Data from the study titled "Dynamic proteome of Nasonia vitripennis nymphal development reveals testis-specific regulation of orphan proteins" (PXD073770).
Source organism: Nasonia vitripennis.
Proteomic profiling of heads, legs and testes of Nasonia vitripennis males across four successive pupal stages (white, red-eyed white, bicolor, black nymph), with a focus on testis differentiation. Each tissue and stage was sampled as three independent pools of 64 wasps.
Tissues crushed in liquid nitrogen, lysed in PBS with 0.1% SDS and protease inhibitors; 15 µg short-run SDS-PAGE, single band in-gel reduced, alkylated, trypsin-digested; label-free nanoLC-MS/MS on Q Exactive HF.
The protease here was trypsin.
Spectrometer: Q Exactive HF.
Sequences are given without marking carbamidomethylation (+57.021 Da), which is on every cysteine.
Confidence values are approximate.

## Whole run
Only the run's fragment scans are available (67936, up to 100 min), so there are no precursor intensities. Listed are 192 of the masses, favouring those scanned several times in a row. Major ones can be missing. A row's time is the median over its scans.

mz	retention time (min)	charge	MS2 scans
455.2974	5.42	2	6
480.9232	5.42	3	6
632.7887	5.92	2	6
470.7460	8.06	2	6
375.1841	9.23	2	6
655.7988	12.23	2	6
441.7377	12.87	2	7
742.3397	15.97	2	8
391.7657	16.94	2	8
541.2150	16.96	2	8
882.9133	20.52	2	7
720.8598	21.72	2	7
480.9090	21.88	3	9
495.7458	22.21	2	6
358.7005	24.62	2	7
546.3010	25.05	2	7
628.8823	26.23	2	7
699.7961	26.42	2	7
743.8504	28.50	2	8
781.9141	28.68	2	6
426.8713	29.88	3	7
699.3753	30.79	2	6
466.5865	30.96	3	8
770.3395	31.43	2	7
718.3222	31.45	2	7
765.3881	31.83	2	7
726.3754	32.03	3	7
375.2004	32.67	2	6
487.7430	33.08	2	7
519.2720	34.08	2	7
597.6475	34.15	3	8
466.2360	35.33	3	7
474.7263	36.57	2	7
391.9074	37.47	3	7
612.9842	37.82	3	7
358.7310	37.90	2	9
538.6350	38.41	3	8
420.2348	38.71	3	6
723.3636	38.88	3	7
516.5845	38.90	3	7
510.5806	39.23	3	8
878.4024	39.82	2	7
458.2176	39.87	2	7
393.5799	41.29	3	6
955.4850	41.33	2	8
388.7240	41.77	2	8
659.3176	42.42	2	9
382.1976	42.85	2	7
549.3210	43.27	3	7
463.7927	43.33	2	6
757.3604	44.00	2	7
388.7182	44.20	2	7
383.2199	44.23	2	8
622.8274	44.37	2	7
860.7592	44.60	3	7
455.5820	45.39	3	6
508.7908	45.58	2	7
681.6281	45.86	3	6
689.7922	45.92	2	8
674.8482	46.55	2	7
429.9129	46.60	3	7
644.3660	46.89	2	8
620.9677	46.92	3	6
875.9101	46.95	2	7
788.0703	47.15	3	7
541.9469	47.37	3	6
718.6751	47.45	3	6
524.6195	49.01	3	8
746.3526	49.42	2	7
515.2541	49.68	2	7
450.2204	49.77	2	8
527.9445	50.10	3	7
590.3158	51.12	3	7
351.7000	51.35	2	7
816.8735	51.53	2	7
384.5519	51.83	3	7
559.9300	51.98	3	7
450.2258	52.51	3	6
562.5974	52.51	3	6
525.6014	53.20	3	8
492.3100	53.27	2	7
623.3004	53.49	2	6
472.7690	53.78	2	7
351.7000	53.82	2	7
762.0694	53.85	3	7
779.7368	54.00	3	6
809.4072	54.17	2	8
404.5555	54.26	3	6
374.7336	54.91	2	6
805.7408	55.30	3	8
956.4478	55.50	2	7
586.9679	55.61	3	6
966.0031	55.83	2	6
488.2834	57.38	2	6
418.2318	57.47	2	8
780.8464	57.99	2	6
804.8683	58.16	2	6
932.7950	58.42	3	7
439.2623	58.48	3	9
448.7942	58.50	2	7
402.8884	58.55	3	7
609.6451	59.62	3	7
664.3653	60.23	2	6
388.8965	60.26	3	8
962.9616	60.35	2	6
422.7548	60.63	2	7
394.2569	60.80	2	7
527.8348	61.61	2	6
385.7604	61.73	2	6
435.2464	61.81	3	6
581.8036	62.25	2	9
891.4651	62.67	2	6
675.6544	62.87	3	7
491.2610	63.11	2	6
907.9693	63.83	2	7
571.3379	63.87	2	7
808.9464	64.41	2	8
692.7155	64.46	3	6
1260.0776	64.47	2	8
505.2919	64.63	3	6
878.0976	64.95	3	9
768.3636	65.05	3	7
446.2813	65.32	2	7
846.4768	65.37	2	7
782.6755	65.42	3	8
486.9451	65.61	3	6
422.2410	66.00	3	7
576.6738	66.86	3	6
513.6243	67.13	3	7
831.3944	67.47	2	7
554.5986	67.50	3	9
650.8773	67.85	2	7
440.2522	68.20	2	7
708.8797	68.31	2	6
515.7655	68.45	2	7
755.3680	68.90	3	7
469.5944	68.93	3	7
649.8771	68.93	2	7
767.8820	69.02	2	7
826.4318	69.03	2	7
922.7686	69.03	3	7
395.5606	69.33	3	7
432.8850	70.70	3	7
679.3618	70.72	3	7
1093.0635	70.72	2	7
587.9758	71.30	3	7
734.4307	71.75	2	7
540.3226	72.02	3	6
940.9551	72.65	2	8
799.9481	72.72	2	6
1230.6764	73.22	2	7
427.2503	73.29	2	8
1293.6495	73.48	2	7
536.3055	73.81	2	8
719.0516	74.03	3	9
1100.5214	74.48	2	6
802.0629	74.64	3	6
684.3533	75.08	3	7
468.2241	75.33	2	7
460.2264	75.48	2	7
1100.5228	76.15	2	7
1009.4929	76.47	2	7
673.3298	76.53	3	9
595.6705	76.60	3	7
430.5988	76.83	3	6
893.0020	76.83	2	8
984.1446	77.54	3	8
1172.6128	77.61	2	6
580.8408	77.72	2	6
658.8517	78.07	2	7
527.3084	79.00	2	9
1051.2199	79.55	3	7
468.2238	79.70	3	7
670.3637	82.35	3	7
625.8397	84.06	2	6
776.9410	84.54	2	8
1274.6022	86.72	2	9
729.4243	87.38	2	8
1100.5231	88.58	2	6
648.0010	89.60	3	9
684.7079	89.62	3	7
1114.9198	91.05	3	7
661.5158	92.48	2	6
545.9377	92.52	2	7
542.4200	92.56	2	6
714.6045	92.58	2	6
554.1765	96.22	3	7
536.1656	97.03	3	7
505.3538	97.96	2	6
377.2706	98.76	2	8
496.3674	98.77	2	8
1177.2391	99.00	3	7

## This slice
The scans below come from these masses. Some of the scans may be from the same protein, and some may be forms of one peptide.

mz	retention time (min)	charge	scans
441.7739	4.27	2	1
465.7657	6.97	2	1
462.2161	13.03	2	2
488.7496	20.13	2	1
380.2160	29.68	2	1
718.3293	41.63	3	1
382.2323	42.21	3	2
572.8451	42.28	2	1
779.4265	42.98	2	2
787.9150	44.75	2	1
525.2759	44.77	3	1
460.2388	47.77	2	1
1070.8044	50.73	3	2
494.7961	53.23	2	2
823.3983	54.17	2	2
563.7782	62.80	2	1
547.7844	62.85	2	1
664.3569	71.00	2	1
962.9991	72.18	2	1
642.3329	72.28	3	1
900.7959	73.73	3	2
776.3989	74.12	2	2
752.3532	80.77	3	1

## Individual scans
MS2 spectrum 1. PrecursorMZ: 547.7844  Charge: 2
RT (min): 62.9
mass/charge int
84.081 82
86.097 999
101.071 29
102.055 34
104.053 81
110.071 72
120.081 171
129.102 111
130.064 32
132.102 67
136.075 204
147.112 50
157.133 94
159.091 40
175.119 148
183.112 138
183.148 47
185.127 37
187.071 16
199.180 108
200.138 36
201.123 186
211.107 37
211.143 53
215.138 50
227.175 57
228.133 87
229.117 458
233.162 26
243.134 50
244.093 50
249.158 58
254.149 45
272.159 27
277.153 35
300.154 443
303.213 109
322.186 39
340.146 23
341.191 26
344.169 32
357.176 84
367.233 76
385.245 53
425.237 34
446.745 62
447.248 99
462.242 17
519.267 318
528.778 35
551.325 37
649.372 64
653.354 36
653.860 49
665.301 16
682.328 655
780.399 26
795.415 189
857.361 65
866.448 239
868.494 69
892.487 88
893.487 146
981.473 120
Ion assignments: 175.12: y_1 +R; 462.24: y_3 +TW; 519.27: y_4 +G; 682.33: y_5 +Y; 795.42: y_6 +L; 866.45: y_7 +A; 981.47: y_8 +D; 229.12: b_2 +LD; 300.15: b_3 +A; 344.17: y_2-NH3; 665.30: y_5-NH3; 211.11: b_2-H2O; 201.12: a_2; 272.16: a_3; 157.13: int AL-CO; 185.13: int AL; 187.07: int DA; 249.16: int LY-CO; 277.15: int LY; 86.10: Imm-L/I; 136.08: Imm-Y; 159.09: Imm-W
Matches: {"LDALYGTWR": "99%"}
Source protein: Large ribosomal subunit protein uL4 C-terminal domain-containing protein (100114585, A0A7M7G9F4)

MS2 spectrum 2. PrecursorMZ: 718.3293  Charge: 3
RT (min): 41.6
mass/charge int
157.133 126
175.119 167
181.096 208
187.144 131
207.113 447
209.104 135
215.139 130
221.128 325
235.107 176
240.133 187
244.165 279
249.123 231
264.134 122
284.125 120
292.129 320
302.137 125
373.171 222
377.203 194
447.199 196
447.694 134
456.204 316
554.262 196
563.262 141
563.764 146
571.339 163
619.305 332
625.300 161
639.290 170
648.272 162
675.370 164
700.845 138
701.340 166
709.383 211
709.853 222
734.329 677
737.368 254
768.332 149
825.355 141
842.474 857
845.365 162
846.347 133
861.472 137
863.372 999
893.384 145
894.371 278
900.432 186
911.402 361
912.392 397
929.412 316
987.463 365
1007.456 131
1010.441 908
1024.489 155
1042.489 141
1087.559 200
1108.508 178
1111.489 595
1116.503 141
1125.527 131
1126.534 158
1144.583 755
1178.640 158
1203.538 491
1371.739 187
Ion assignments: 377.20: y_3 +TEK; 619.31: y_5 +NQ; 734.33: y_6 +D; 863.37: y_7 +E; 1010.44: y_8 +F; 1111.49: y_9 +T; 292.13: b_2 +QY; 929.41: b_8; 1042.49: b_9 +L; 845.37: y_7-H2O; 846.35: y_7-NH3; 639.29: b_5-NH3; 768.33: b_6-NH3; 825.36: b_7-NH3; 911.40: b_8-H2O; 456.20: b_8-H2O^2+; 1024.49: b_9-H2O; 1125.53: b_10-H2O; 563.76: b_10-NH3^2+; 264.13: a_2; 187.14: int LT-CO; 215.14: int LT; 221.13: int TF-CO; 249.12: int TF; 1126.53: b_10-H2O isotope
Matches: {"QYLHNEGSLTFEDNQTEK": "90%"}
Source protein: Calx-beta domain-containing protein (A0A7M7IR05)

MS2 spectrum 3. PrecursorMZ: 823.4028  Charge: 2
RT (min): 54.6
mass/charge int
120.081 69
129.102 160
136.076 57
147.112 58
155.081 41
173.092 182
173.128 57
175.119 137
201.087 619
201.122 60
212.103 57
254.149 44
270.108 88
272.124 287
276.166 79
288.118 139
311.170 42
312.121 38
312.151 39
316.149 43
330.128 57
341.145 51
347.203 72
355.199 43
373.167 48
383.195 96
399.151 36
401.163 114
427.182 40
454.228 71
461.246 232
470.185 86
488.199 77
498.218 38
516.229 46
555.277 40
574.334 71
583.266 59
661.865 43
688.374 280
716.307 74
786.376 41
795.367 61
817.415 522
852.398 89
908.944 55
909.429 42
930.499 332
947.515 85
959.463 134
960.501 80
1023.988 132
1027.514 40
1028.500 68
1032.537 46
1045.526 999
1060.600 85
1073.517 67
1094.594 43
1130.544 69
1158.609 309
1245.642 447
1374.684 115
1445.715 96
Ion assignments: 175.12: y_1 +R; 276.17: y_2 +T; 347.20: y_3 +A; 461.25: y_4 +N; 574.33: y_5 +I; 688.37: y_6 +N; 817.42: y_7 +E; 930.50: y_8 +I; 1045.53: y_9 +D; 1158.61: y_10 +I; 1245.64: y_11 +S; 1374.68: y_12 +E; 1445.72: y_13 +A; 201.09: b_2 +AE; 272.12: b_3 +A; 401.16: b_4 +E; 488.20: b_5 +S; 716.31: b_7 +ID; 1027.51: y_9-H2O; 1028.50: y_9-NH3; 470.19: b_5-H2O; 583.27: b_6-H2O; 173.09: a_2; 173.13: int SI-CO; 201.12: int SI; 270.11: int AES-H2O; 288.12: int AES; 312.12: int EAE-H2O; 316.15: int SID; 330.13: int EAE
Matches: {"AEAESIDIENINATR": "99%"}
Source protein: Calx-beta domain-containing protein (A0A7M7IR05)

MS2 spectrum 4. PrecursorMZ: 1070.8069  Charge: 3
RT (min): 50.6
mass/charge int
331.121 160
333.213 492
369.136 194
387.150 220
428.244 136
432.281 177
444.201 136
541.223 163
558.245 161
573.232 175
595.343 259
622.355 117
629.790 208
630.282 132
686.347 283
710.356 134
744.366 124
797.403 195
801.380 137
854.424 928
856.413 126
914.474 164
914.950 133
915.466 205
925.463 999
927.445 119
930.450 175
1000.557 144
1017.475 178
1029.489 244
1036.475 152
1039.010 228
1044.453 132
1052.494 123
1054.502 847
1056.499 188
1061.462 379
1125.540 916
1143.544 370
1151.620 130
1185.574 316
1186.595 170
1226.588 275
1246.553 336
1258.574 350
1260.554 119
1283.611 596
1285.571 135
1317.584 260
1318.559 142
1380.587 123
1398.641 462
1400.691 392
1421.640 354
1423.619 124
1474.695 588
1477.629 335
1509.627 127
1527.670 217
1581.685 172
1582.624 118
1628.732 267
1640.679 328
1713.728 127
Ion assignments: 333.21: y_3 +SVK; 432.28: y_4 +V; 595.34: y_5 +Y; 797.40: y_7 +SD; 854.42: y_8 +G; 925.46: y_9 +A; 1054.50: y_10 +E; 1125.54: y_11 +A; 1226.59: y_12 +T; 1283.61: y_13 +G; 1398.64: y_14 +D; 1527.67: y_15 +E; 1628.73: y_16 +T; 331.12: b_4; 558.25: b_6 +LN; 686.35: b_7 +K; 1143.54: b_11; 1258.57: b_12 +D; 629.79: b_12^2+; 1421.64: b_13 +Y; 1317.58: y_24-H2O^2+; 541.22: b_6-NH3; 573.23: int PCTVD
Matches: {"TGGDLNKPCTVDYCTEDGTAEAGSDYVSVK with an M+1 precursor": "99%"}
Source protein: Calx-beta domain-containing protein (A0A7M7IR05)

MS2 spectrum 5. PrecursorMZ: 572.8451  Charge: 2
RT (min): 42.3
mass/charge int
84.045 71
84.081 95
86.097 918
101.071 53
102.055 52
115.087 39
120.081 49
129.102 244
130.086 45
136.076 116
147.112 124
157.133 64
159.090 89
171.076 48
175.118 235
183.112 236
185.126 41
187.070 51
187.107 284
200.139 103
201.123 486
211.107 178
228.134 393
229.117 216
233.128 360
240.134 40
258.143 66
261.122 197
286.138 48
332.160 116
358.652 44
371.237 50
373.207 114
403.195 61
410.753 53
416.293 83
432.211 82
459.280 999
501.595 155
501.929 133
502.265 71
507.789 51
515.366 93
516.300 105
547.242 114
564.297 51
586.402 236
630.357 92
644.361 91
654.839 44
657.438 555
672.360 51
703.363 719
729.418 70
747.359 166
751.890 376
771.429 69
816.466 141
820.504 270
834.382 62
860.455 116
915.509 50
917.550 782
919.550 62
Ion assignments: 175.12: y_1 +R; 416.29: y_3 +LK; 515.37: y_4 +V; 586.40: y_5 +A; 657.44: y_6 +A; 820.50: y_7 +Y; 410.75: y_7^2+; 917.55: y_8 +P; 459.28: y_8^2+; 516.30: y_9^2+ +N; 228.13: b_2 +LN; 507.79: y_9-NH3^2+; 211.11: b_2-NH3; 200.14: a_2; 233.13: int PY-CO; 261.12: int PY; 332.16: int PYA; 403.20: int PYAA; 502.27: int PYAAV; 84.08: Imm-K-NH3; 86.10: Imm-L/I; 136.08: Imm-Y
Matches: {"LNPYAAVLKR": "99%"}
Source protein: Large ribosomal subunit protein uL4 C-terminal domain-containing protein (100114585, A0A7M7G9F4)

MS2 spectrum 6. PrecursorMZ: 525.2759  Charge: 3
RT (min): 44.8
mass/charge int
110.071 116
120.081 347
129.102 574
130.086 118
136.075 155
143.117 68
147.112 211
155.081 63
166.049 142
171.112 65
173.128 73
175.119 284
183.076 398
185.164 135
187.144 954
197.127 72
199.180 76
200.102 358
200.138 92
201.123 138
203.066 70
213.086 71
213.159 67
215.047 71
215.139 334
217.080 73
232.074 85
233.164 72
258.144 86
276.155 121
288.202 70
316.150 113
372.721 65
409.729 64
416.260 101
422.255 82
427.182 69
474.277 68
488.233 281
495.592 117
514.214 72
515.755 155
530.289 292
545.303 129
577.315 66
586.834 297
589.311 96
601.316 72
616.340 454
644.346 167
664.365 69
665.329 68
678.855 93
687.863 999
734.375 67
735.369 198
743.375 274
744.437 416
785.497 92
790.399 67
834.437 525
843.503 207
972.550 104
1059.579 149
Ion assignments: 175.12: y_1 +R; 416.26: y_3 +LQ; 545.30: y_4 +E; 616.34: y_5 +A; 744.44: y_6 +K; 372.72: y_6^2+; 843.50: y_7 +V; 422.26: y_7^2+; 972.55: y_8 +E; 1059.58: y_9 +S; 530.29: y_9^2+; 586.83: y_10^2+ +L; 644.35: y_11^2+ +D; 687.86: y_12^2+ +S; 200.10: b_2 +AQ; 678.86: y_12-H2O^2+; 743.38: y_13-NH3^2+; 183.08: b_2-NH3; 173.13: int LS-CO; 200.14: int KA; 201.12: int LS; 203.07: int SD; 217.08: int SE; 316.15: int SDL
Matches: {"AQSDLSEVKAELQR": "99%"}
Source protein: Calx-beta domain-containing protein (A0A7M7IR05)

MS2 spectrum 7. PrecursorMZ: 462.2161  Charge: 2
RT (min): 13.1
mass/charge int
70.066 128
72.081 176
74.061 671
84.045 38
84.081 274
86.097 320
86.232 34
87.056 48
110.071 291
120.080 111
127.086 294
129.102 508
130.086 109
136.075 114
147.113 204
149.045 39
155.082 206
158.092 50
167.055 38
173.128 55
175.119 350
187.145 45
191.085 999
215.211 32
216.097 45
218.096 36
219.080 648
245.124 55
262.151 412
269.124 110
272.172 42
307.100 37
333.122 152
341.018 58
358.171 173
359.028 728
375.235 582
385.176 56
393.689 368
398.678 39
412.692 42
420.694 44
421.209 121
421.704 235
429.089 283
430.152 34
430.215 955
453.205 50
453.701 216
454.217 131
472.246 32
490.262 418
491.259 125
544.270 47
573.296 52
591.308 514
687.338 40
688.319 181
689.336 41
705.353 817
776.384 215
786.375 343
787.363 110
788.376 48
Ion assignments: 175.12: y_1 +R; 262.15: y_2 +S; 375.24: y_3 +L; 490.26: y_4 +D; 591.31: y_5 +T; 705.35: y_6 +N; 776.38: y_7 +A; 219.08: b_2 +M[+15.9949]A; 333.12: b_3 +N; 158.09: y_1-NH3; 245.12: y_2-NH3; 472.25: y_4-H2O; 573.30: y_5-H2O; 687.34: y_6-H2O; 688.32: y_6-NH3; 155.08: b_2-CH4SO; 269.12: b_3-CH4SO; 191.09: a_2; 430.22: prec-CH4SO^2+; 453.70: prec-NH3^2+; 216.10: int NT; 74.06: Imm-T; 86.10: Imm-L/I; 87.06: Imm-N
Matches: {"M[+15.9949]ANTDLSR": "99%"}
Source protein: Large ribosomal subunit protein uL4 C-terminal domain-containing protein (100114585, A0A7M7G9F4)

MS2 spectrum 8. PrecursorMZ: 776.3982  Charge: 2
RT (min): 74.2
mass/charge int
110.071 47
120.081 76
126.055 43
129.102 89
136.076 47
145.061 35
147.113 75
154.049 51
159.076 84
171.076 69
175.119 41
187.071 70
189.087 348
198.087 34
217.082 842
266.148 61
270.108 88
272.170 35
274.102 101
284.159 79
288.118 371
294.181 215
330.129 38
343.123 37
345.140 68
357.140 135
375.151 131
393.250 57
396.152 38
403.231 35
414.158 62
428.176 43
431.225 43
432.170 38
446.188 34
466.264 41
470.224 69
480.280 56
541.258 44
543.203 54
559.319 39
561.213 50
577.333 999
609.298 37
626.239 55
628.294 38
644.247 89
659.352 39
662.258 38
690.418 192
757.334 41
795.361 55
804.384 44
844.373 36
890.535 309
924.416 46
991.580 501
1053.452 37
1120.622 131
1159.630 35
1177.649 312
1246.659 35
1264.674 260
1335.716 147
Ion assignments: 147.11: y_1 +K; 294.18: y_2 +F; 393.25: y_3 +V; 480.28: y_4 +S; 577.33: y_5 +P; 690.42: y_6 +L; 890.54: y_8 +IS; 991.58: y_9 +T; 1120.62: y_10 +E; 1177.65: y_11 +G; 1264.67: y_12 +S; 1335.72: y_13 +A; 217.08: b_2 +SE; 288.12: b_3 +A; 375.15: b_4 +S; 432.17: b_5 +G; 561.21: b_6 +E; 662.26: b_7 +T; 129.10: y_1-H2O; 559.32: y_5-H2O; 1159.63: y_11-H2O; 1246.66: y_12-H2O; 659.35: y_13-H2O^2+; 270.11: b_3-H2O; 357.14: b_4-H2O; 414.16: b_5-H2O; 543.20: b_6-H2O; 644.25: b_7-H2O; 757.33: b_8-H2O; 844.37: b_9-H2O; 189.09: a_2; 145.06: int SG; 159.08: int AS; 187.07: int GE; 266.15: int PSV-H2O; 274.10: int SGE; 284.16: int PSV; 345.14: int EASG; 431.23: int PSVF; 120.08: Imm-F
Matches: {"SEASGETISLPSVFK": "99%"}
Source protein: Large ribosomal subunit protein uL4 C-terminal domain-containing protein (100114585, A0A7M7G9F4)
Likely co-fragmented peptide: AFVHWYVGEGMEEGEFSEAR, charge 3, m/z 777.35; its peaks: 175.12: y_1; 609.30: y_5; 795.36: y_7; 804.38: b_6; 1053.45: y_9

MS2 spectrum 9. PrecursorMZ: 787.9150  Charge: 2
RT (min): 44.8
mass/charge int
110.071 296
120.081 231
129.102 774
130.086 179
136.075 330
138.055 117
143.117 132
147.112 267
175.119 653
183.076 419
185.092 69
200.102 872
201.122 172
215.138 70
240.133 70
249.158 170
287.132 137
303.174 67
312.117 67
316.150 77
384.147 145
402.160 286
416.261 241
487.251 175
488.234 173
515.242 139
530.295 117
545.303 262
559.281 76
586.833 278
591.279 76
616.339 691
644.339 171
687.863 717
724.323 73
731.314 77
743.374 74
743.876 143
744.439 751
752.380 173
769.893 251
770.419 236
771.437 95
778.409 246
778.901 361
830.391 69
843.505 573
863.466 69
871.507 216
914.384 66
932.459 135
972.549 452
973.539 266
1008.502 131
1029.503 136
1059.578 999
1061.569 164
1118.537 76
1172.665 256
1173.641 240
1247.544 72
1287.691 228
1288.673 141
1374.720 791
Ion assignments: 175.12: y_1 +R; 303.17: y_2 +Q; 416.26: y_3 +L; 545.30: y_4 +E; 616.34: y_5 +A; 744.44: y_6 +K; 843.51: y_7 +V; 972.55: y_8 +E; 1059.58: y_9 +S; 530.30: y_9^2+; 1172.67: y_10 +L; 586.83: y_10^2+; 1287.69: y_11 +D; 644.34: y_11^2+; 1374.72: y_12 +S; 687.86: y_12^2+; 200.10: b_2 +AQ; 287.13: b_3 +S; 402.16: b_4 +D; 515.24: b_5 +L; 731.31: b_7 +SE; 830.39: b_8 +V; 1029.50: b_10 +KA; 743.37: y_13-NH3^2+; 183.08: b_2-NH3; 384.15: b_4-H2O; 487.25: a_5; 778.41: prec-H2O^2+; 778.90: prec-NH3^2+; 201.12: int LS; 316.15: int SDL; 743.88: y_13-NH3^2+ isotope
Matches: {"AQSDLSEVKAELQR with an M+1 precursor": "99%"}
Source protein: Calx-beta domain-containing protein (A0A7M7IR05)

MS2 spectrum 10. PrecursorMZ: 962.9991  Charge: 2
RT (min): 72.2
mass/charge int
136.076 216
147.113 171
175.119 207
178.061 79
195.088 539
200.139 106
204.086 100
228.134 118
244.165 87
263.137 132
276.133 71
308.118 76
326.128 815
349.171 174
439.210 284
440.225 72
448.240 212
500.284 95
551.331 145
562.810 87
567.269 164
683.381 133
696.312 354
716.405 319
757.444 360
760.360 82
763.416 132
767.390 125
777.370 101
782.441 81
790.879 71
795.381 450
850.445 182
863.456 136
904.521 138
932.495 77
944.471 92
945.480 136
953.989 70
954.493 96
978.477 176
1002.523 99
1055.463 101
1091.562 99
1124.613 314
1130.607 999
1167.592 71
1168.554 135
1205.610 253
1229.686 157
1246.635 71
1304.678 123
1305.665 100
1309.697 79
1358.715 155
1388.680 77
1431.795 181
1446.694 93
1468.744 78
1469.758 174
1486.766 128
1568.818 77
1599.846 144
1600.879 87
Ion assignments: 147.11: y_1 +K; 349.17: y_3 +SD; 448.24: y_4 +V; 757.44: y_7 +PLV; 904.52: y_8 +F; 1130.61: y_10 +PE; 1229.69: y_11 +V; 1358.72: y_12 +E; 1486.77: y_13 +Q; 195.09: b_2 +GH; 326.13: b_3 +M; 439.21: b_4 +I; 567.27: b_5 +Q; 696.31: b_6 +E; 795.38: b_7 +V; 1168.55: b_10 +PEF; 1469.76: y_13-NH3; 308.12: b_3-H2O; 777.37: b_7-H2O; 767.39: a_7; 953.99: prec-H2O^2+; 954.49: prec-H2O^2+ isotope
Matches: {"GHMIQEVPEFPLVVSDK": "99%"}
Source protein: Large ribosomal subunit protein uL4 C-terminal domain-containing protein (100114585, A0A7M7G9F4)

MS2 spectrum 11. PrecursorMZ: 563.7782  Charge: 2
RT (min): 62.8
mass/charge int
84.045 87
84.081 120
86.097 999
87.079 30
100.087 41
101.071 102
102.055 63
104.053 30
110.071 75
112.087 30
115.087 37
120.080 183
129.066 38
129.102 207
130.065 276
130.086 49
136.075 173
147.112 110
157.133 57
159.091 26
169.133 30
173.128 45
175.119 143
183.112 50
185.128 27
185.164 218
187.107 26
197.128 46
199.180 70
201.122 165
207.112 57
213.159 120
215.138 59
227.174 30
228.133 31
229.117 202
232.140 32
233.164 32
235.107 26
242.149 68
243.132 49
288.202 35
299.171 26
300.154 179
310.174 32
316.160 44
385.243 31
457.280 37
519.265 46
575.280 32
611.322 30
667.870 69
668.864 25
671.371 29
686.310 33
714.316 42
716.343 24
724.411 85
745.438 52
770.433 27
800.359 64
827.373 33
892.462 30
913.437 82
Ion assignments: none
Matches: no peptide assigned

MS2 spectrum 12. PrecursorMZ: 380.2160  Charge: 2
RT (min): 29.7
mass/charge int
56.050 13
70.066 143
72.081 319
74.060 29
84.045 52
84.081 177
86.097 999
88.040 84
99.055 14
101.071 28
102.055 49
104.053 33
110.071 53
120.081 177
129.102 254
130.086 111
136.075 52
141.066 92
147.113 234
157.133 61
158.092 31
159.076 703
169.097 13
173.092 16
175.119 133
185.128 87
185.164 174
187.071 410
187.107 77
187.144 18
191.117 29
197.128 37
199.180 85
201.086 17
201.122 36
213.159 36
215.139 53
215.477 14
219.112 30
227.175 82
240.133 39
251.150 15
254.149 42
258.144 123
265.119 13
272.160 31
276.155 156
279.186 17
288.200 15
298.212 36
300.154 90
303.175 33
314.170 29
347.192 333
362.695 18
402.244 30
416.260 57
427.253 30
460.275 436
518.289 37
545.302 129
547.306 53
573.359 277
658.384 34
Ion assignments: 147.11: y_1 +K; 276.16: y_2 +E; 347.19: y_3 +A; 460.28: y_4 +L; 573.36: y_5 +L; 187.07: b_2 +DA; 300.15: b_3 +L; 129.10: y_1-H2O; 130.09: y_1-NH3; 258.14: y_2-H2O; 88.04: a_1; 159.08: a_2; 272.16: a_3; 157.13: int AL-CO; 173.09: int AE-CO; 185.13: int AL; 199.18: int LL-CO; 201.09: int AE; 227.18: int LL; 298.21: int ALL; 314.17: int LAE; 427.25: int LLAE; 84.05: Imm-E-H2O; 84.08: Imm-K-NH3; 86.10: Imm-L/I; 102.06: Imm-E
Matches: {"DALLAEK": "99%"}
Source protein: Large ribosomal subunit protein uL4 C-terminal domain-containing protein (100114585, A0A7M7G9F4)

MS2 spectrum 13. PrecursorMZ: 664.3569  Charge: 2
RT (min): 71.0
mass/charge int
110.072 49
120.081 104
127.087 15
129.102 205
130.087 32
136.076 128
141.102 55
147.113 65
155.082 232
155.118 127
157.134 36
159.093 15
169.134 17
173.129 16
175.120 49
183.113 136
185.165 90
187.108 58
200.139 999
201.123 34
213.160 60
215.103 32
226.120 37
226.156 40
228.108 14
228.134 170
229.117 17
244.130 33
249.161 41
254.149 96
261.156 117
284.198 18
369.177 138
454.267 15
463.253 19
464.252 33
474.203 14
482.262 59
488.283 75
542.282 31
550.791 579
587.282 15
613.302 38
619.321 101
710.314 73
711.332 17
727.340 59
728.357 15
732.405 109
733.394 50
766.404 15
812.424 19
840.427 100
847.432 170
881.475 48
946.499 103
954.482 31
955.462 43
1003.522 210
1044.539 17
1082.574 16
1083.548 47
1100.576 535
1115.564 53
Ion assignments: 147.11: y_1 +K; 261.16: y_2 +N; 488.28: y_4 +NI; 619.32: y_5 +M; 732.41: y_6 +L; 847.43: y_7 +D; 946.50: y_8 +V; 1003.52: y_9 +G; 1100.58: y_10 +P; 550.79: y_10^2+; 228.13: b_2 +NI; 840.43: b_8; 129.10: y_1-H2O; 130.09: y_1-NH3; 244.13: y_2-NH3; 1082.57: y_10-H2O; 1083.55: y_10-NH3; 542.28: y_10-NH3^2+; 464.25: b_5-NH3; 200.14: a_2; 127.09: int PG-CO; 155.08: int PG; 187.11: int VD-CO; 201.12: int DL-CO; 215.10: int VD; 229.12: int DL; 254.15: int PGV; 369.18: int PGVD; 474.20: int DLMN; 482.26: int PGVDL; 613.30: int PGVDLM
Matches: {"NIPGVDLMNINK": "99%"}
Source protein: Large ribosomal subunit protein uL4 C-terminal domain-containing protein (100114585, A0A7M7G9F4)

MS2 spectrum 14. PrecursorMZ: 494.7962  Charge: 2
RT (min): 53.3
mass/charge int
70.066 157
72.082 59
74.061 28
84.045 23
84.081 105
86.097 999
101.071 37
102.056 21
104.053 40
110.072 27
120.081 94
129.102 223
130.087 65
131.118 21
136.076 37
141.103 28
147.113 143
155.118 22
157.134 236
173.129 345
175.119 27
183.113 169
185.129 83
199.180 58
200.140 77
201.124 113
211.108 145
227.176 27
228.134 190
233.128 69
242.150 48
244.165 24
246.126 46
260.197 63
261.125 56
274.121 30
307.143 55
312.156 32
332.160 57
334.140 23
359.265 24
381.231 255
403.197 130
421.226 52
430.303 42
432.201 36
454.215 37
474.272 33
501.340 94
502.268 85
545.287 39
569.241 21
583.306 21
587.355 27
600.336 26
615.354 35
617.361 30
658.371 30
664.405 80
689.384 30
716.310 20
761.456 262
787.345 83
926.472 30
Against scan 5, the neutral mass is about 156.10 Da lighter. Shared peaks include that scan's b_2. Moved by the same mass: that scan's y_3 to 260.20 (y_2 here), y_4 to 359.27 (y_3 here), y_5 to 430.30 (y_4 here), y_6 to 501.34 (y_5 here), y_7 to 664.41 (y_6 here).
Ion assignments: 147.11: y_1 +K; 260.20: y_2 +L; 359.27: y_3 +V; 430.30: y_4 +A; 501.34: y_5 +A; 664.41: y_6 +Y; 761.46: y_7 +P; 381.23: y_7^2+; 228.13: b_2 +LN; 129.10: y_1-H2O; 130.09: y_1-NH3; 211.11: b_2-NH3; 200.14: a_2; 233.13: int PY-CO; 242.15: int AAV; 261.13: int PY; 332.16: int PYA; 403.20: int PYAA; 502.27: int PYAAV; 615.35: int PYAAVL; 70.07: Imm-P; 72.08: Imm-V; 84.08: Imm-K-NH3; 86.10: Imm-L/I; 136.08: Imm-Y
Matches: {"LNPYAAVLK": "99%"}
Source protein: Large ribosomal subunit protein uL4 C-terminal domain-containing protein (100114585, A0A7M7G9F4)
Likely co-fragmented peptide: TVAFDFCK, charge 2, m/z 494.23; its peaks: 201.12: b_2; 307.14: y_2; 454.22: y_3; 569.24: y_4; 716.31: y_5; 787.35: y_6

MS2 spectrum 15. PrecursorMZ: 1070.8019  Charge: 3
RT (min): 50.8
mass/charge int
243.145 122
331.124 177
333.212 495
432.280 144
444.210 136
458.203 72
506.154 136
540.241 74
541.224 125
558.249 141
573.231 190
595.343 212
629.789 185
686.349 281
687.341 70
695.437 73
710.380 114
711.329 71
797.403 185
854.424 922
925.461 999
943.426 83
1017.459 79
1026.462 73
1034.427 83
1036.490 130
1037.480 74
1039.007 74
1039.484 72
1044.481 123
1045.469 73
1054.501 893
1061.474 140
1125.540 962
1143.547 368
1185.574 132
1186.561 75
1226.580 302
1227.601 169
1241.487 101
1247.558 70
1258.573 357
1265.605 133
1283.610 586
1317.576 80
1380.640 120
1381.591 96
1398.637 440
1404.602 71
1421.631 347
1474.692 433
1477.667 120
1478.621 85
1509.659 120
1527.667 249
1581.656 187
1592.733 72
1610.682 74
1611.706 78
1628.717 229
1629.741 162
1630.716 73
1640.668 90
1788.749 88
Ion assignments: 333.21: y_3 +SVK; 432.28: y_4 +V; 595.34: y_5 +Y; 710.38: y_6 +D; 797.40: y_7 +S; 854.42: y_8 +G; 925.46: y_9 +A; 1054.50: y_10 +E; 1125.54: y_11 +A; 1226.58: y_12 +T; 1283.61: y_13 +G; 1398.64: y_14 +D; 1527.67: y_15 +E; 1628.72: y_16 +T; 1788.75: y_17 +C; 331.12: b_4; 444.21: b_5 +L; 558.25: b_6 +N; 686.35: b_7 +K; 943.43: b_9 +PC; 1044.48: b_10 +T; 1143.55: b_11 +V; 1258.57: b_12 +D; 629.79: b_12^2+; 1421.63: b_13 +Y; 711.33: b_13^2+; 1581.66: b_14 +C; 1036.49: y_10-H2O; 1037.48: y_10-NH3; 1265.61: y_13-H2O; 1380.64: y_14-H2O; 1381.59: y_14-NH3; 1509.66: y_15-H2O; 1611.71: y_16-NH3; 1317.58: y_24-H2O^2+; 540.24: b_6-H2O; 541.22: b_6-NH3; 1026.46: b_10-H2O; 1404.60: b_13-NH3; 1034.43: b_19-NH3^2+; 243.15: int NK; 458.20: int PCTV; 506.15: int CTED; 573.23: int PCTVD
Matches: {"TGGDLNKPCTVDYCTEDGTAEAGSDYVSVK with an M+1 precursor": "99%"}
Source protein: Calx-beta domain-containing protein (A0A7M7IR05)

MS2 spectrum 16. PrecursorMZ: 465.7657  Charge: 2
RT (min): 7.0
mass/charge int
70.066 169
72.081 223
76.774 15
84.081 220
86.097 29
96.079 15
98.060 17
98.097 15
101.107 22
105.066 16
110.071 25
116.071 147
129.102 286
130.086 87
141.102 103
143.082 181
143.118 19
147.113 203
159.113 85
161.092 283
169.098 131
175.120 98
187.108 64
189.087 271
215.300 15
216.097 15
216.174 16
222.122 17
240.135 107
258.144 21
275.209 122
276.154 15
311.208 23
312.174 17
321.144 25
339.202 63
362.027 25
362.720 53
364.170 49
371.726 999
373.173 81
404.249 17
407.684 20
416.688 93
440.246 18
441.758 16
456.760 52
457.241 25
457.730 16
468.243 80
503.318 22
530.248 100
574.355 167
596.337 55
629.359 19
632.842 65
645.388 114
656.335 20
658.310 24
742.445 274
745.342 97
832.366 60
Ion assignments: 147.11: y_1 +K; 275.21: y_2 +K; 404.25: y_3 +E; 503.32: y_4 +V; 574.36: y_5 +A; 645.39: y_6 +A; 742.45: y_7 +P; 371.73: y_7^2+; 189.09: b_2 +ST; 129.10: y_1-H2O; 130.09: y_1-NH3; 362.72: y_7-H2O^2+; 161.09: a_2; 258.14: a_3; 456.76: prec-H2O^2+; 141.10: int PA-CO; 143.08: int AA; 169.10: int PA; 240.14: int PAA; 339.20: int PAAV; 468.24: int PAAVE; 596.34: int PAAVEK; 70.07: Imm-P; 72.08: Imm-V; 84.08: Imm-K-NH3; 101.11: Imm-K
Matches: {"STPAAVEKK": "99%"}
Source protein: Large ribosomal subunit protein uL4 C-terminal domain-containing protein (100114585, A0A7M7G9F4)

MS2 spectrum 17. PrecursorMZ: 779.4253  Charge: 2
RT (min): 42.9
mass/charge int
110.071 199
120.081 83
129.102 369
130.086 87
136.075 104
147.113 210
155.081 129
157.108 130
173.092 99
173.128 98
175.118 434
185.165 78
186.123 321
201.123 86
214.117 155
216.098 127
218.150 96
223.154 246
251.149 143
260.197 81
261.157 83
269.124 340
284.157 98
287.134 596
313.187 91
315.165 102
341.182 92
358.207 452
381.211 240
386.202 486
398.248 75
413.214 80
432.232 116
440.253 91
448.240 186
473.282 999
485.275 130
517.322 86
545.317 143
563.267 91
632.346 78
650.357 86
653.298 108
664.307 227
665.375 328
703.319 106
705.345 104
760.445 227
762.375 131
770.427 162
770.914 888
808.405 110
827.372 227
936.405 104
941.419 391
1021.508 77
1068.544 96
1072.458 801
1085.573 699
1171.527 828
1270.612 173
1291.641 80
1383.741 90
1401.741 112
Ion assignments: 175.12: y_1 +R; 473.28: y_4 +QGI; 1021.51: y_9; 1401.74: y_13; 1085.57: b_10; 1383.74: b_13 +QGI; 157.11: y_1-H2O; 1068.54: b_10-NH3; 770.43: prec-H2O^2+; 770.91: prec-NH3^2+; 136.08: Imm-Y
Matches: {"RGPLIVYGNDQGIR": "90%"}
Source protein: Large ribosomal subunit protein uL4 C-terminal domain-containing protein (100114585, A0A7M7G9F4)

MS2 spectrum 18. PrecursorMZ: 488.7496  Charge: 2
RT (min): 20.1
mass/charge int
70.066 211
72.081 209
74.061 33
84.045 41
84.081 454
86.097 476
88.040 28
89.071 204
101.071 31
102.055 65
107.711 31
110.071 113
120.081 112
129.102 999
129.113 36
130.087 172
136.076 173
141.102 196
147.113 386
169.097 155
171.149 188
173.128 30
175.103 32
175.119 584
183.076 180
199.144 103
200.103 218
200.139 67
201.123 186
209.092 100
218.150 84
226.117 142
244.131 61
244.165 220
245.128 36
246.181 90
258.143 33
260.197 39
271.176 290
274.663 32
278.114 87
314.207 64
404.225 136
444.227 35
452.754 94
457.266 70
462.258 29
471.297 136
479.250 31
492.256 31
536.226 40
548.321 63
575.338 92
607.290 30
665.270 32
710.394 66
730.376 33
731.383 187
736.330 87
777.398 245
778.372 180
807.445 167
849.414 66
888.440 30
Relative to scan 6, the neutral mass is about 597.32 Da lighter. Recurring here: that scan's b_2. Shifted by that mass: that scan's y_6 to 147.11 (y_1 here), y_7 to 246.18 (y_2 here), y_9 to 462.26 (y_4 here).
Ion assignments: 147.11: y_1 +K; 246.18: y_2 +V; 462.26: y_4 +SE; 575.34: y_5 +L; 777.40: y_7 +SD; 200.10: b_2 +AQ; 129.10: y_1-H2O; 130.09: y_1-NH3; 444.23: y_8-H2O^2+; 183.08: b_2-NH3; 72.08: Imm-V; 84.05: Imm-E-H2O; 84.08: Imm-K-NH3; 86.10: Imm-L/I; 88.04: Imm-D; 101.07: Imm-Q; 102.06: Imm-E
Matches: {"AQSDLSEVK": "99%"}
Source protein: Calx-beta domain-containing protein (A0A7M7IR05)

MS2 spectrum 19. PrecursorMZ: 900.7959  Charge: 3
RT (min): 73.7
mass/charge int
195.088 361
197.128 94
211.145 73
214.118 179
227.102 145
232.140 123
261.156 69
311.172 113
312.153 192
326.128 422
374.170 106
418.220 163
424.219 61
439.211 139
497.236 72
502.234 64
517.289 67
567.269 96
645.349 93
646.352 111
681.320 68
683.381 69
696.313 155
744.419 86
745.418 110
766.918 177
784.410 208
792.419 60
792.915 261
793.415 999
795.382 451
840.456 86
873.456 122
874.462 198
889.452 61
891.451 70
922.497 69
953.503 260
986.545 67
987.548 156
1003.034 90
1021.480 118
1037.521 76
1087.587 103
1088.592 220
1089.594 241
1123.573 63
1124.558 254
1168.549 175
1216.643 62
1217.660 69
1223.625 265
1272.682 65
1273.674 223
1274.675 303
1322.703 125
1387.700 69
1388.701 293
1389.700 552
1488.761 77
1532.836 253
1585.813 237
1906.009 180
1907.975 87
Relative to scan 10, this peptide measures about 775.38 Da heavier. The peaks in common include scan 10's b_2, b_3, b_4, b_5, b_6, b_7 and b_10. Moved by the same mass: scan 10's y_1 to 922.50 (y_7 here), y_3 to 1124.56 (y_9 here), y_4 to 1223.63 (y_10 here), y_7 to 1532.84 (y_13 here), y_10 to 1906.01 (y_16 here).
Ion assignments: 261.16: y_2 +NK; 424.22: y_3 +Y; 681.32: y_5 +QE; 922.50: y_7 +KI; 1037.52: y_8 +D; 1124.56: y_9 +S; 1223.63: y_10 +V; 1322.70: y_11 +V; 1532.84: y_13 +PL; 766.92: y_13^2+; 840.46: y_14^2+ +F; 1906.01: y_16 +PE; 953.50: y_16^2+; 1003.03: y_17^2+ +V; 792.42: y_20^3+ +IQE; 195.09: b_2 +GH; 326.13: b_3 +M; 439.21: b_4 +I; 567.27: b_5 +Q; 696.31: b_6 +E; 795.38: b_7 +V; 1021.48: b_9 +PE; 1168.55: b_10 +F; 502.23: b_9-H2O^2+; 374.17: int PEF; 683.38: int PEFPLV
Matches: {"GHMIQEVPEFPLVVSDKIQEYNK": "99%"}
Source protein: Large ribosomal subunit protein uL4 C-terminal domain-containing protein (100114585, A0A7M7G9F4)

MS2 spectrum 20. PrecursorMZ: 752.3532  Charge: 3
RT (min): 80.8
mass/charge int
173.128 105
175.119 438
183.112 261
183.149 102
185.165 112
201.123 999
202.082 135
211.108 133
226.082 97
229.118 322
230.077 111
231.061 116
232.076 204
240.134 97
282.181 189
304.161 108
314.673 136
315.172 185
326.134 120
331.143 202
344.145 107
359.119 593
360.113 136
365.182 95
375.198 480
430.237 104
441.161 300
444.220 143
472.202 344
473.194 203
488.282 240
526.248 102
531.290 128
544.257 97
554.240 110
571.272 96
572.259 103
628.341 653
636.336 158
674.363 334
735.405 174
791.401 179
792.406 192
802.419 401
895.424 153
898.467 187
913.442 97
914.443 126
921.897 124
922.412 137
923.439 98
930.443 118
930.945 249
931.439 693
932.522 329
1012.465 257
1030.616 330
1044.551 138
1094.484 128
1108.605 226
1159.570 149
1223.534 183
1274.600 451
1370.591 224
Ion assignments: 175.12: y_1 +R; 1094.48: y_8; 1223.53: y_9 +E; 1370.59: y_10 +F; 921.90: y_14^2+; 201.12: b_2 +LS; 183.11: b_2-H2O; 282.18: b_3-H2O; 173.13: a_2
Matches: {"LSVIDDELFEEDEHFYVR": "90%"}
Source protein: Calx-beta domain-containing protein (A0A7M7IR05)
Likely co-fragmented peptide: EVDDLEQWIAER, charge 2, m/z 751.86; its peaks: 229.12: b_2; 304.16: y_2; 344.15: b_3; 375.20: y_3; 488.28: y_4; 572.26: b_5; 674.36: y_5; 802.42: y_6; 1044.55: y_8; 1159.57: y_9; 1274.60: y_10

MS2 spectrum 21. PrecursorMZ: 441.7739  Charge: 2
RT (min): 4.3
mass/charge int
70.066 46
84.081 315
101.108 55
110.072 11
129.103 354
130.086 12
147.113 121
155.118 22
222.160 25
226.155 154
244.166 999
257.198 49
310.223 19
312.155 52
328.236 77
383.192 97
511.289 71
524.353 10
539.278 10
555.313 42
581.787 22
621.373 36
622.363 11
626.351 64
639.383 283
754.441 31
Ion assignments: 147.11: y_1 +K; 244.17: y_2 +P; 555.31: y_5 +PVD; 626.35: y_6 +A; 754.44: y_7 +K; 257.20: b_2 +KK; 328.24: b_3 +A; 524.35: b_5 +PV; 639.38: b_6 +D; 129.10: y_1-H2O; 130.09: y_1-NH3; 226.16: y_2-H2O; 310.22: b_3-H2O; 621.37: b_6-H2O; 622.36: b_6-NH3; 101.11: a_1; 312.16: int PVD; 383.19: int APVD; 70.07: Imm-P; 84.08: Imm-K-NH3
Matches: {"KKAPVDPK": "99%"}
Source protein: Large ribosomal subunit protein uL4 C-terminal domain-containing protein (100114585, A0A7M7G9F4)

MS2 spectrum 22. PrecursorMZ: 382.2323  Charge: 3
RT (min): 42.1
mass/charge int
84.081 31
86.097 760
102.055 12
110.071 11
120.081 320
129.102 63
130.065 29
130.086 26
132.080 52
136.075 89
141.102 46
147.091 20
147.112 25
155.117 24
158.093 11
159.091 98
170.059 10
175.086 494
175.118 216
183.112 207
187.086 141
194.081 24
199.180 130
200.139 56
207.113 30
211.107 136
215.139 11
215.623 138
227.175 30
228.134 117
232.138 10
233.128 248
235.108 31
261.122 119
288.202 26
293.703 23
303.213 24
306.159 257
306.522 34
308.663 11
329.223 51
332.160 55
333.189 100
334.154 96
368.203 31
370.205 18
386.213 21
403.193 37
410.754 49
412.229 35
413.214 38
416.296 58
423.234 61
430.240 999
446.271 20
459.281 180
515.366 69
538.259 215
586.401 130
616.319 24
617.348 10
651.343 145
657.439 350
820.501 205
Same neutral mass as scan 5, in a different charge state and at about the same time. Recurring here: that scan's y_1, y_3, y_4, y_5, y_6, y_7, y_7^2+ and y_8^2+.
Ion assignments: 175.12: y_1 +R; 303.21: y_2 +K; 416.30: y_3 +L; 515.37: y_4 +V; 586.40: y_5 +A; 293.70: y_5^2+; 657.44: y_6 +A; 329.22: y_6^2+; 820.50: y_7 +Y; 410.75: y_7^2+; 459.28: y_8^2+ +P; 306.52: y_8^3+; 228.13: b_2 +LN; 158.09: y_1-NH3; 211.11: b_2-NH3; 200.14: a_2; 332.16: int PYA; 403.19: int PYAA; 84.08: Imm-K-NH3; 86.10: Imm-L/I; 136.08: Imm-Y
Matches: {"LNPYAAVLKR": "99%"}
Source protein: Large ribosomal subunit protein uL4 C-terminal domain-containing protein (100114585, A0A7M7G9F4)

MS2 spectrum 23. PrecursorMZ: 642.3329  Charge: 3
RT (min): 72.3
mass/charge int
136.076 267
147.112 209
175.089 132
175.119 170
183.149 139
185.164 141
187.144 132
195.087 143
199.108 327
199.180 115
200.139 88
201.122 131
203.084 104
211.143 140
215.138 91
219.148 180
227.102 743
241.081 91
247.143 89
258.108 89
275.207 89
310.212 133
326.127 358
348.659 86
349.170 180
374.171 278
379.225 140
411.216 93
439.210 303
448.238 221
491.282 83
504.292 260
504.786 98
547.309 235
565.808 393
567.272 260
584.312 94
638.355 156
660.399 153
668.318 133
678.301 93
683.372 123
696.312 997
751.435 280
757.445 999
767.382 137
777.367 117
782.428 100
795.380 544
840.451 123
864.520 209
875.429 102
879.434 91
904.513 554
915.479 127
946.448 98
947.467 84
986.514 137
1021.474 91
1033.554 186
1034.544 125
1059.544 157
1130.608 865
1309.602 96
Same neutral mass as scan 10, in a different charge state and at about the same time. Recurring here: scan 10's b_6, b_7, y_1, y_3, y_4, y_7, y_8 and y_10.
Ion assignments: 147.11: y_1 +K; 349.17: y_3 +SD; 175.09: y_3^2+; 448.24: y_4 +V; 547.31: y_5 +V; 757.45: y_7 +PL; 379.23: y_7^2+; 904.51: y_8 +F; 1033.55: y_9 +E; 1130.61: y_10 +P; 565.81: y_10^2+; 195.09: b_2 +GH; 326.13: b_3 +M; 439.21: b_4 +I; 567.27: b_5 +Q; 696.31: b_6 +E; 348.66: b_6^2+; 795.38: b_7 +V; 1021.47: b_9 +PE; 678.30: b_6-H2O; 777.37: b_7-H2O; 411.22: a_4; 668.32: a_6; 767.38: a_7; 183.15: int PL-CO; 199.11: int PE-CO; 211.14: int PL; 227.10: int PE; 258.11: int QE; 310.21: int PLV; 374.17: int PEF; 683.37: int PEFPLV
Matches: {"GHMIQEVPEFPLVVSDK": "99%"}
Source protein: Large ribosomal subunit protein uL4 C-terminal domain-containing protein (100114585, A0A7M7G9F4)

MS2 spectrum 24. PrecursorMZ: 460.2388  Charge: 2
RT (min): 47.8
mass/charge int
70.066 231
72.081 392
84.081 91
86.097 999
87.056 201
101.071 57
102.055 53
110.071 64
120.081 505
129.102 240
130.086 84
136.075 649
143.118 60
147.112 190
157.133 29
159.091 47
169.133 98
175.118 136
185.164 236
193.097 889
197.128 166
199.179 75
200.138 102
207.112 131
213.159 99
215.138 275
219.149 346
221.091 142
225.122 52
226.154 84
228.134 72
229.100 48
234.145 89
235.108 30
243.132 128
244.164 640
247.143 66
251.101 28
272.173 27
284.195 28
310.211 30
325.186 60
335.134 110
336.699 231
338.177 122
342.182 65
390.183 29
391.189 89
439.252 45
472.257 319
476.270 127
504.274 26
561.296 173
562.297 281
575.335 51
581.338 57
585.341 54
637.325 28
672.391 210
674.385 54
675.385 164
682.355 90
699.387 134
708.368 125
Ion assignments: 147.11: y_1 +K; 244.16: y_2 +P; 472.26: y_4 +PM; 585.34: y_5 +L; 699.39: y_6 +N; 221.09: b_2 +GY; 335.13: b_3 +N; 129.10: y_1-H2O; 130.09: y_1-NH3; 226.15: y_2-H2O; 682.36: y_6-NH3; 193.10: a_2; 200.14: int NL-CO; 228.13: int NL; 229.10: int PM; 325.19: int NLP; 342.18: int LPM; 70.07: Imm-P; 84.08: Imm-K-NH3; 86.10: Imm-L/I; 87.06: Imm-N; 136.08: Imm-Y
Matches: {"GYNLPMPK": "99%"}
Source protein: Large ribosomal subunit protein uL4 C-terminal domain-containing protein (100114585, A0A7M7G9F4)
Likely co-fragmented peptide: ELLGISER, charge 2, m/z 458.76; its peaks: 175.12: y_1; 243.13: b_2; 391.19: y_3; 504.27: y_4; 561.30: y_5; 674.39: y_6

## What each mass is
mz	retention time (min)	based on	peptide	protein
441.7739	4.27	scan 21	KKAPVDPK	Large ribosomal subunit protein uL4 C-terminal domain-containing protein (A0A7M7G9F4)
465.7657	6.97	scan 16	STPAAVEKK	Large ribosomal subunit protein uL4 C-terminal domain-containing protein (A0A7M7G9F4)
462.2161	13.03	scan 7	M[+15.9949]ANTDLSR	Large ribosomal subunit protein uL4 C-terminal domain-containing protein (A0A7M7G9F4)
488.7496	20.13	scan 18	AQSDLSEVK	Calx-beta domain-containing protein (A0A7M7IR05)
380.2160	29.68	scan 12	DALLAEK	Large ribosomal subunit protein uL4 C-terminal domain-containing protein (A0A7M7G9F4)
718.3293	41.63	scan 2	QYLHNEGSLTFEDNQTEK	Calx-beta domain-containing protein (A0A7M7IR05)
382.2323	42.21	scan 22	LNPYAAVLKR	Large ribosomal subunit protein uL4 C-terminal domain-containing protein (A0A7M7G9F4)
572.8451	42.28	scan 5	LNPYAAVLKR	Large ribosomal subunit protein uL4 C-terminal domain-containing protein (A0A7M7G9F4)
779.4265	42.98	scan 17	RGPLIVYGNDQGIR	Large ribosomal subunit protein uL4 C-terminal domain-containing protein (A0A7M7G9F4)
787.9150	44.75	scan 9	AQSDLSEVKAELQR with an M+1 precursor	Calx-beta domain-containing protein (A0A7M7IR05)
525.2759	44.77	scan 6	AQSDLSEVKAELQR	Calx-beta domain-containing protein (A0A7M7IR05)
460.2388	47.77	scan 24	GYNLPMPK	Large ribosomal subunit protein uL4 C-terminal domain-containing protein (A0A7M7G9F4)
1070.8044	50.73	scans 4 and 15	TGGDLNKPCTVDYCTEDGTAEAGSDYVSVK with an M+1 precursor	Calx-beta domain-containing protein (A0A7M7IR05)
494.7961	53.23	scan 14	LNPYAAVLK	Large ribosomal subunit protein uL4 C-terminal domain-containing protein (A0A7M7G9F4)
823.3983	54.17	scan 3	AEAESIDIENINATR	Calx-beta domain-containing protein (A0A7M7IR05)
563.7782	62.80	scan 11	unknown	-
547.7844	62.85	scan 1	LDALYGTWR	Large ribosomal subunit protein uL4 C-terminal domain-containing protein (A0A7M7G9F4)
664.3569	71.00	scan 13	NIPGVDLMNINK	Large ribosomal subunit protein uL4 C-terminal domain-containing protein (A0A7M7G9F4)
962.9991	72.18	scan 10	GHMIQEVPEFPLVVSDK	Large ribosomal subunit protein uL4 C-terminal domain-containing protein (A0A7M7G9F4)
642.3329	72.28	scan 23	GHMIQEVPEFPLVVSDK	Large ribosomal subunit protein uL4 C-terminal domain-containing protein (A0A7M7G9F4)
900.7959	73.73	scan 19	GHMIQEVPEFPLVVSDKIQEYNK	Large ribosomal subunit protein uL4 C-terminal domain-containing protein (A0A7M7G9F4)
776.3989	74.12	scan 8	SEASGETISLPSVFK	Large ribosomal subunit protein uL4 C-terminal domain-containing protein (A0A7M7G9F4)
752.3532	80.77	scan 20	LSVIDDELFEEDEHFYVR	Calx-beta domain-containing protein (A0A7M7IR05)

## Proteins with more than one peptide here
- Scans 1, 5, 7, 8, 10, 12, 13, 14, 16, 17, 19, 21, 22, 23 and 24: 13 peptides of Large ribosomal subunit protein uL4 C-terminal domain-containing protein (100114585, A0A7M7G9F4). These scans cover residues 17-31, 143-165, 207-220, 225-236, 262-270, 278-293, 330-339, 353-359, 367-375 and 400-407 of its 431 residues.
- Scans 2, 3, 4, 6, 9, 15, 18 and 20: 6 peptides of Calx-beta domain-containing protein (A0A7M7IR05). These scans cover residues 337-365, 389-418, 434-451 and 526-543 of its 894 residues.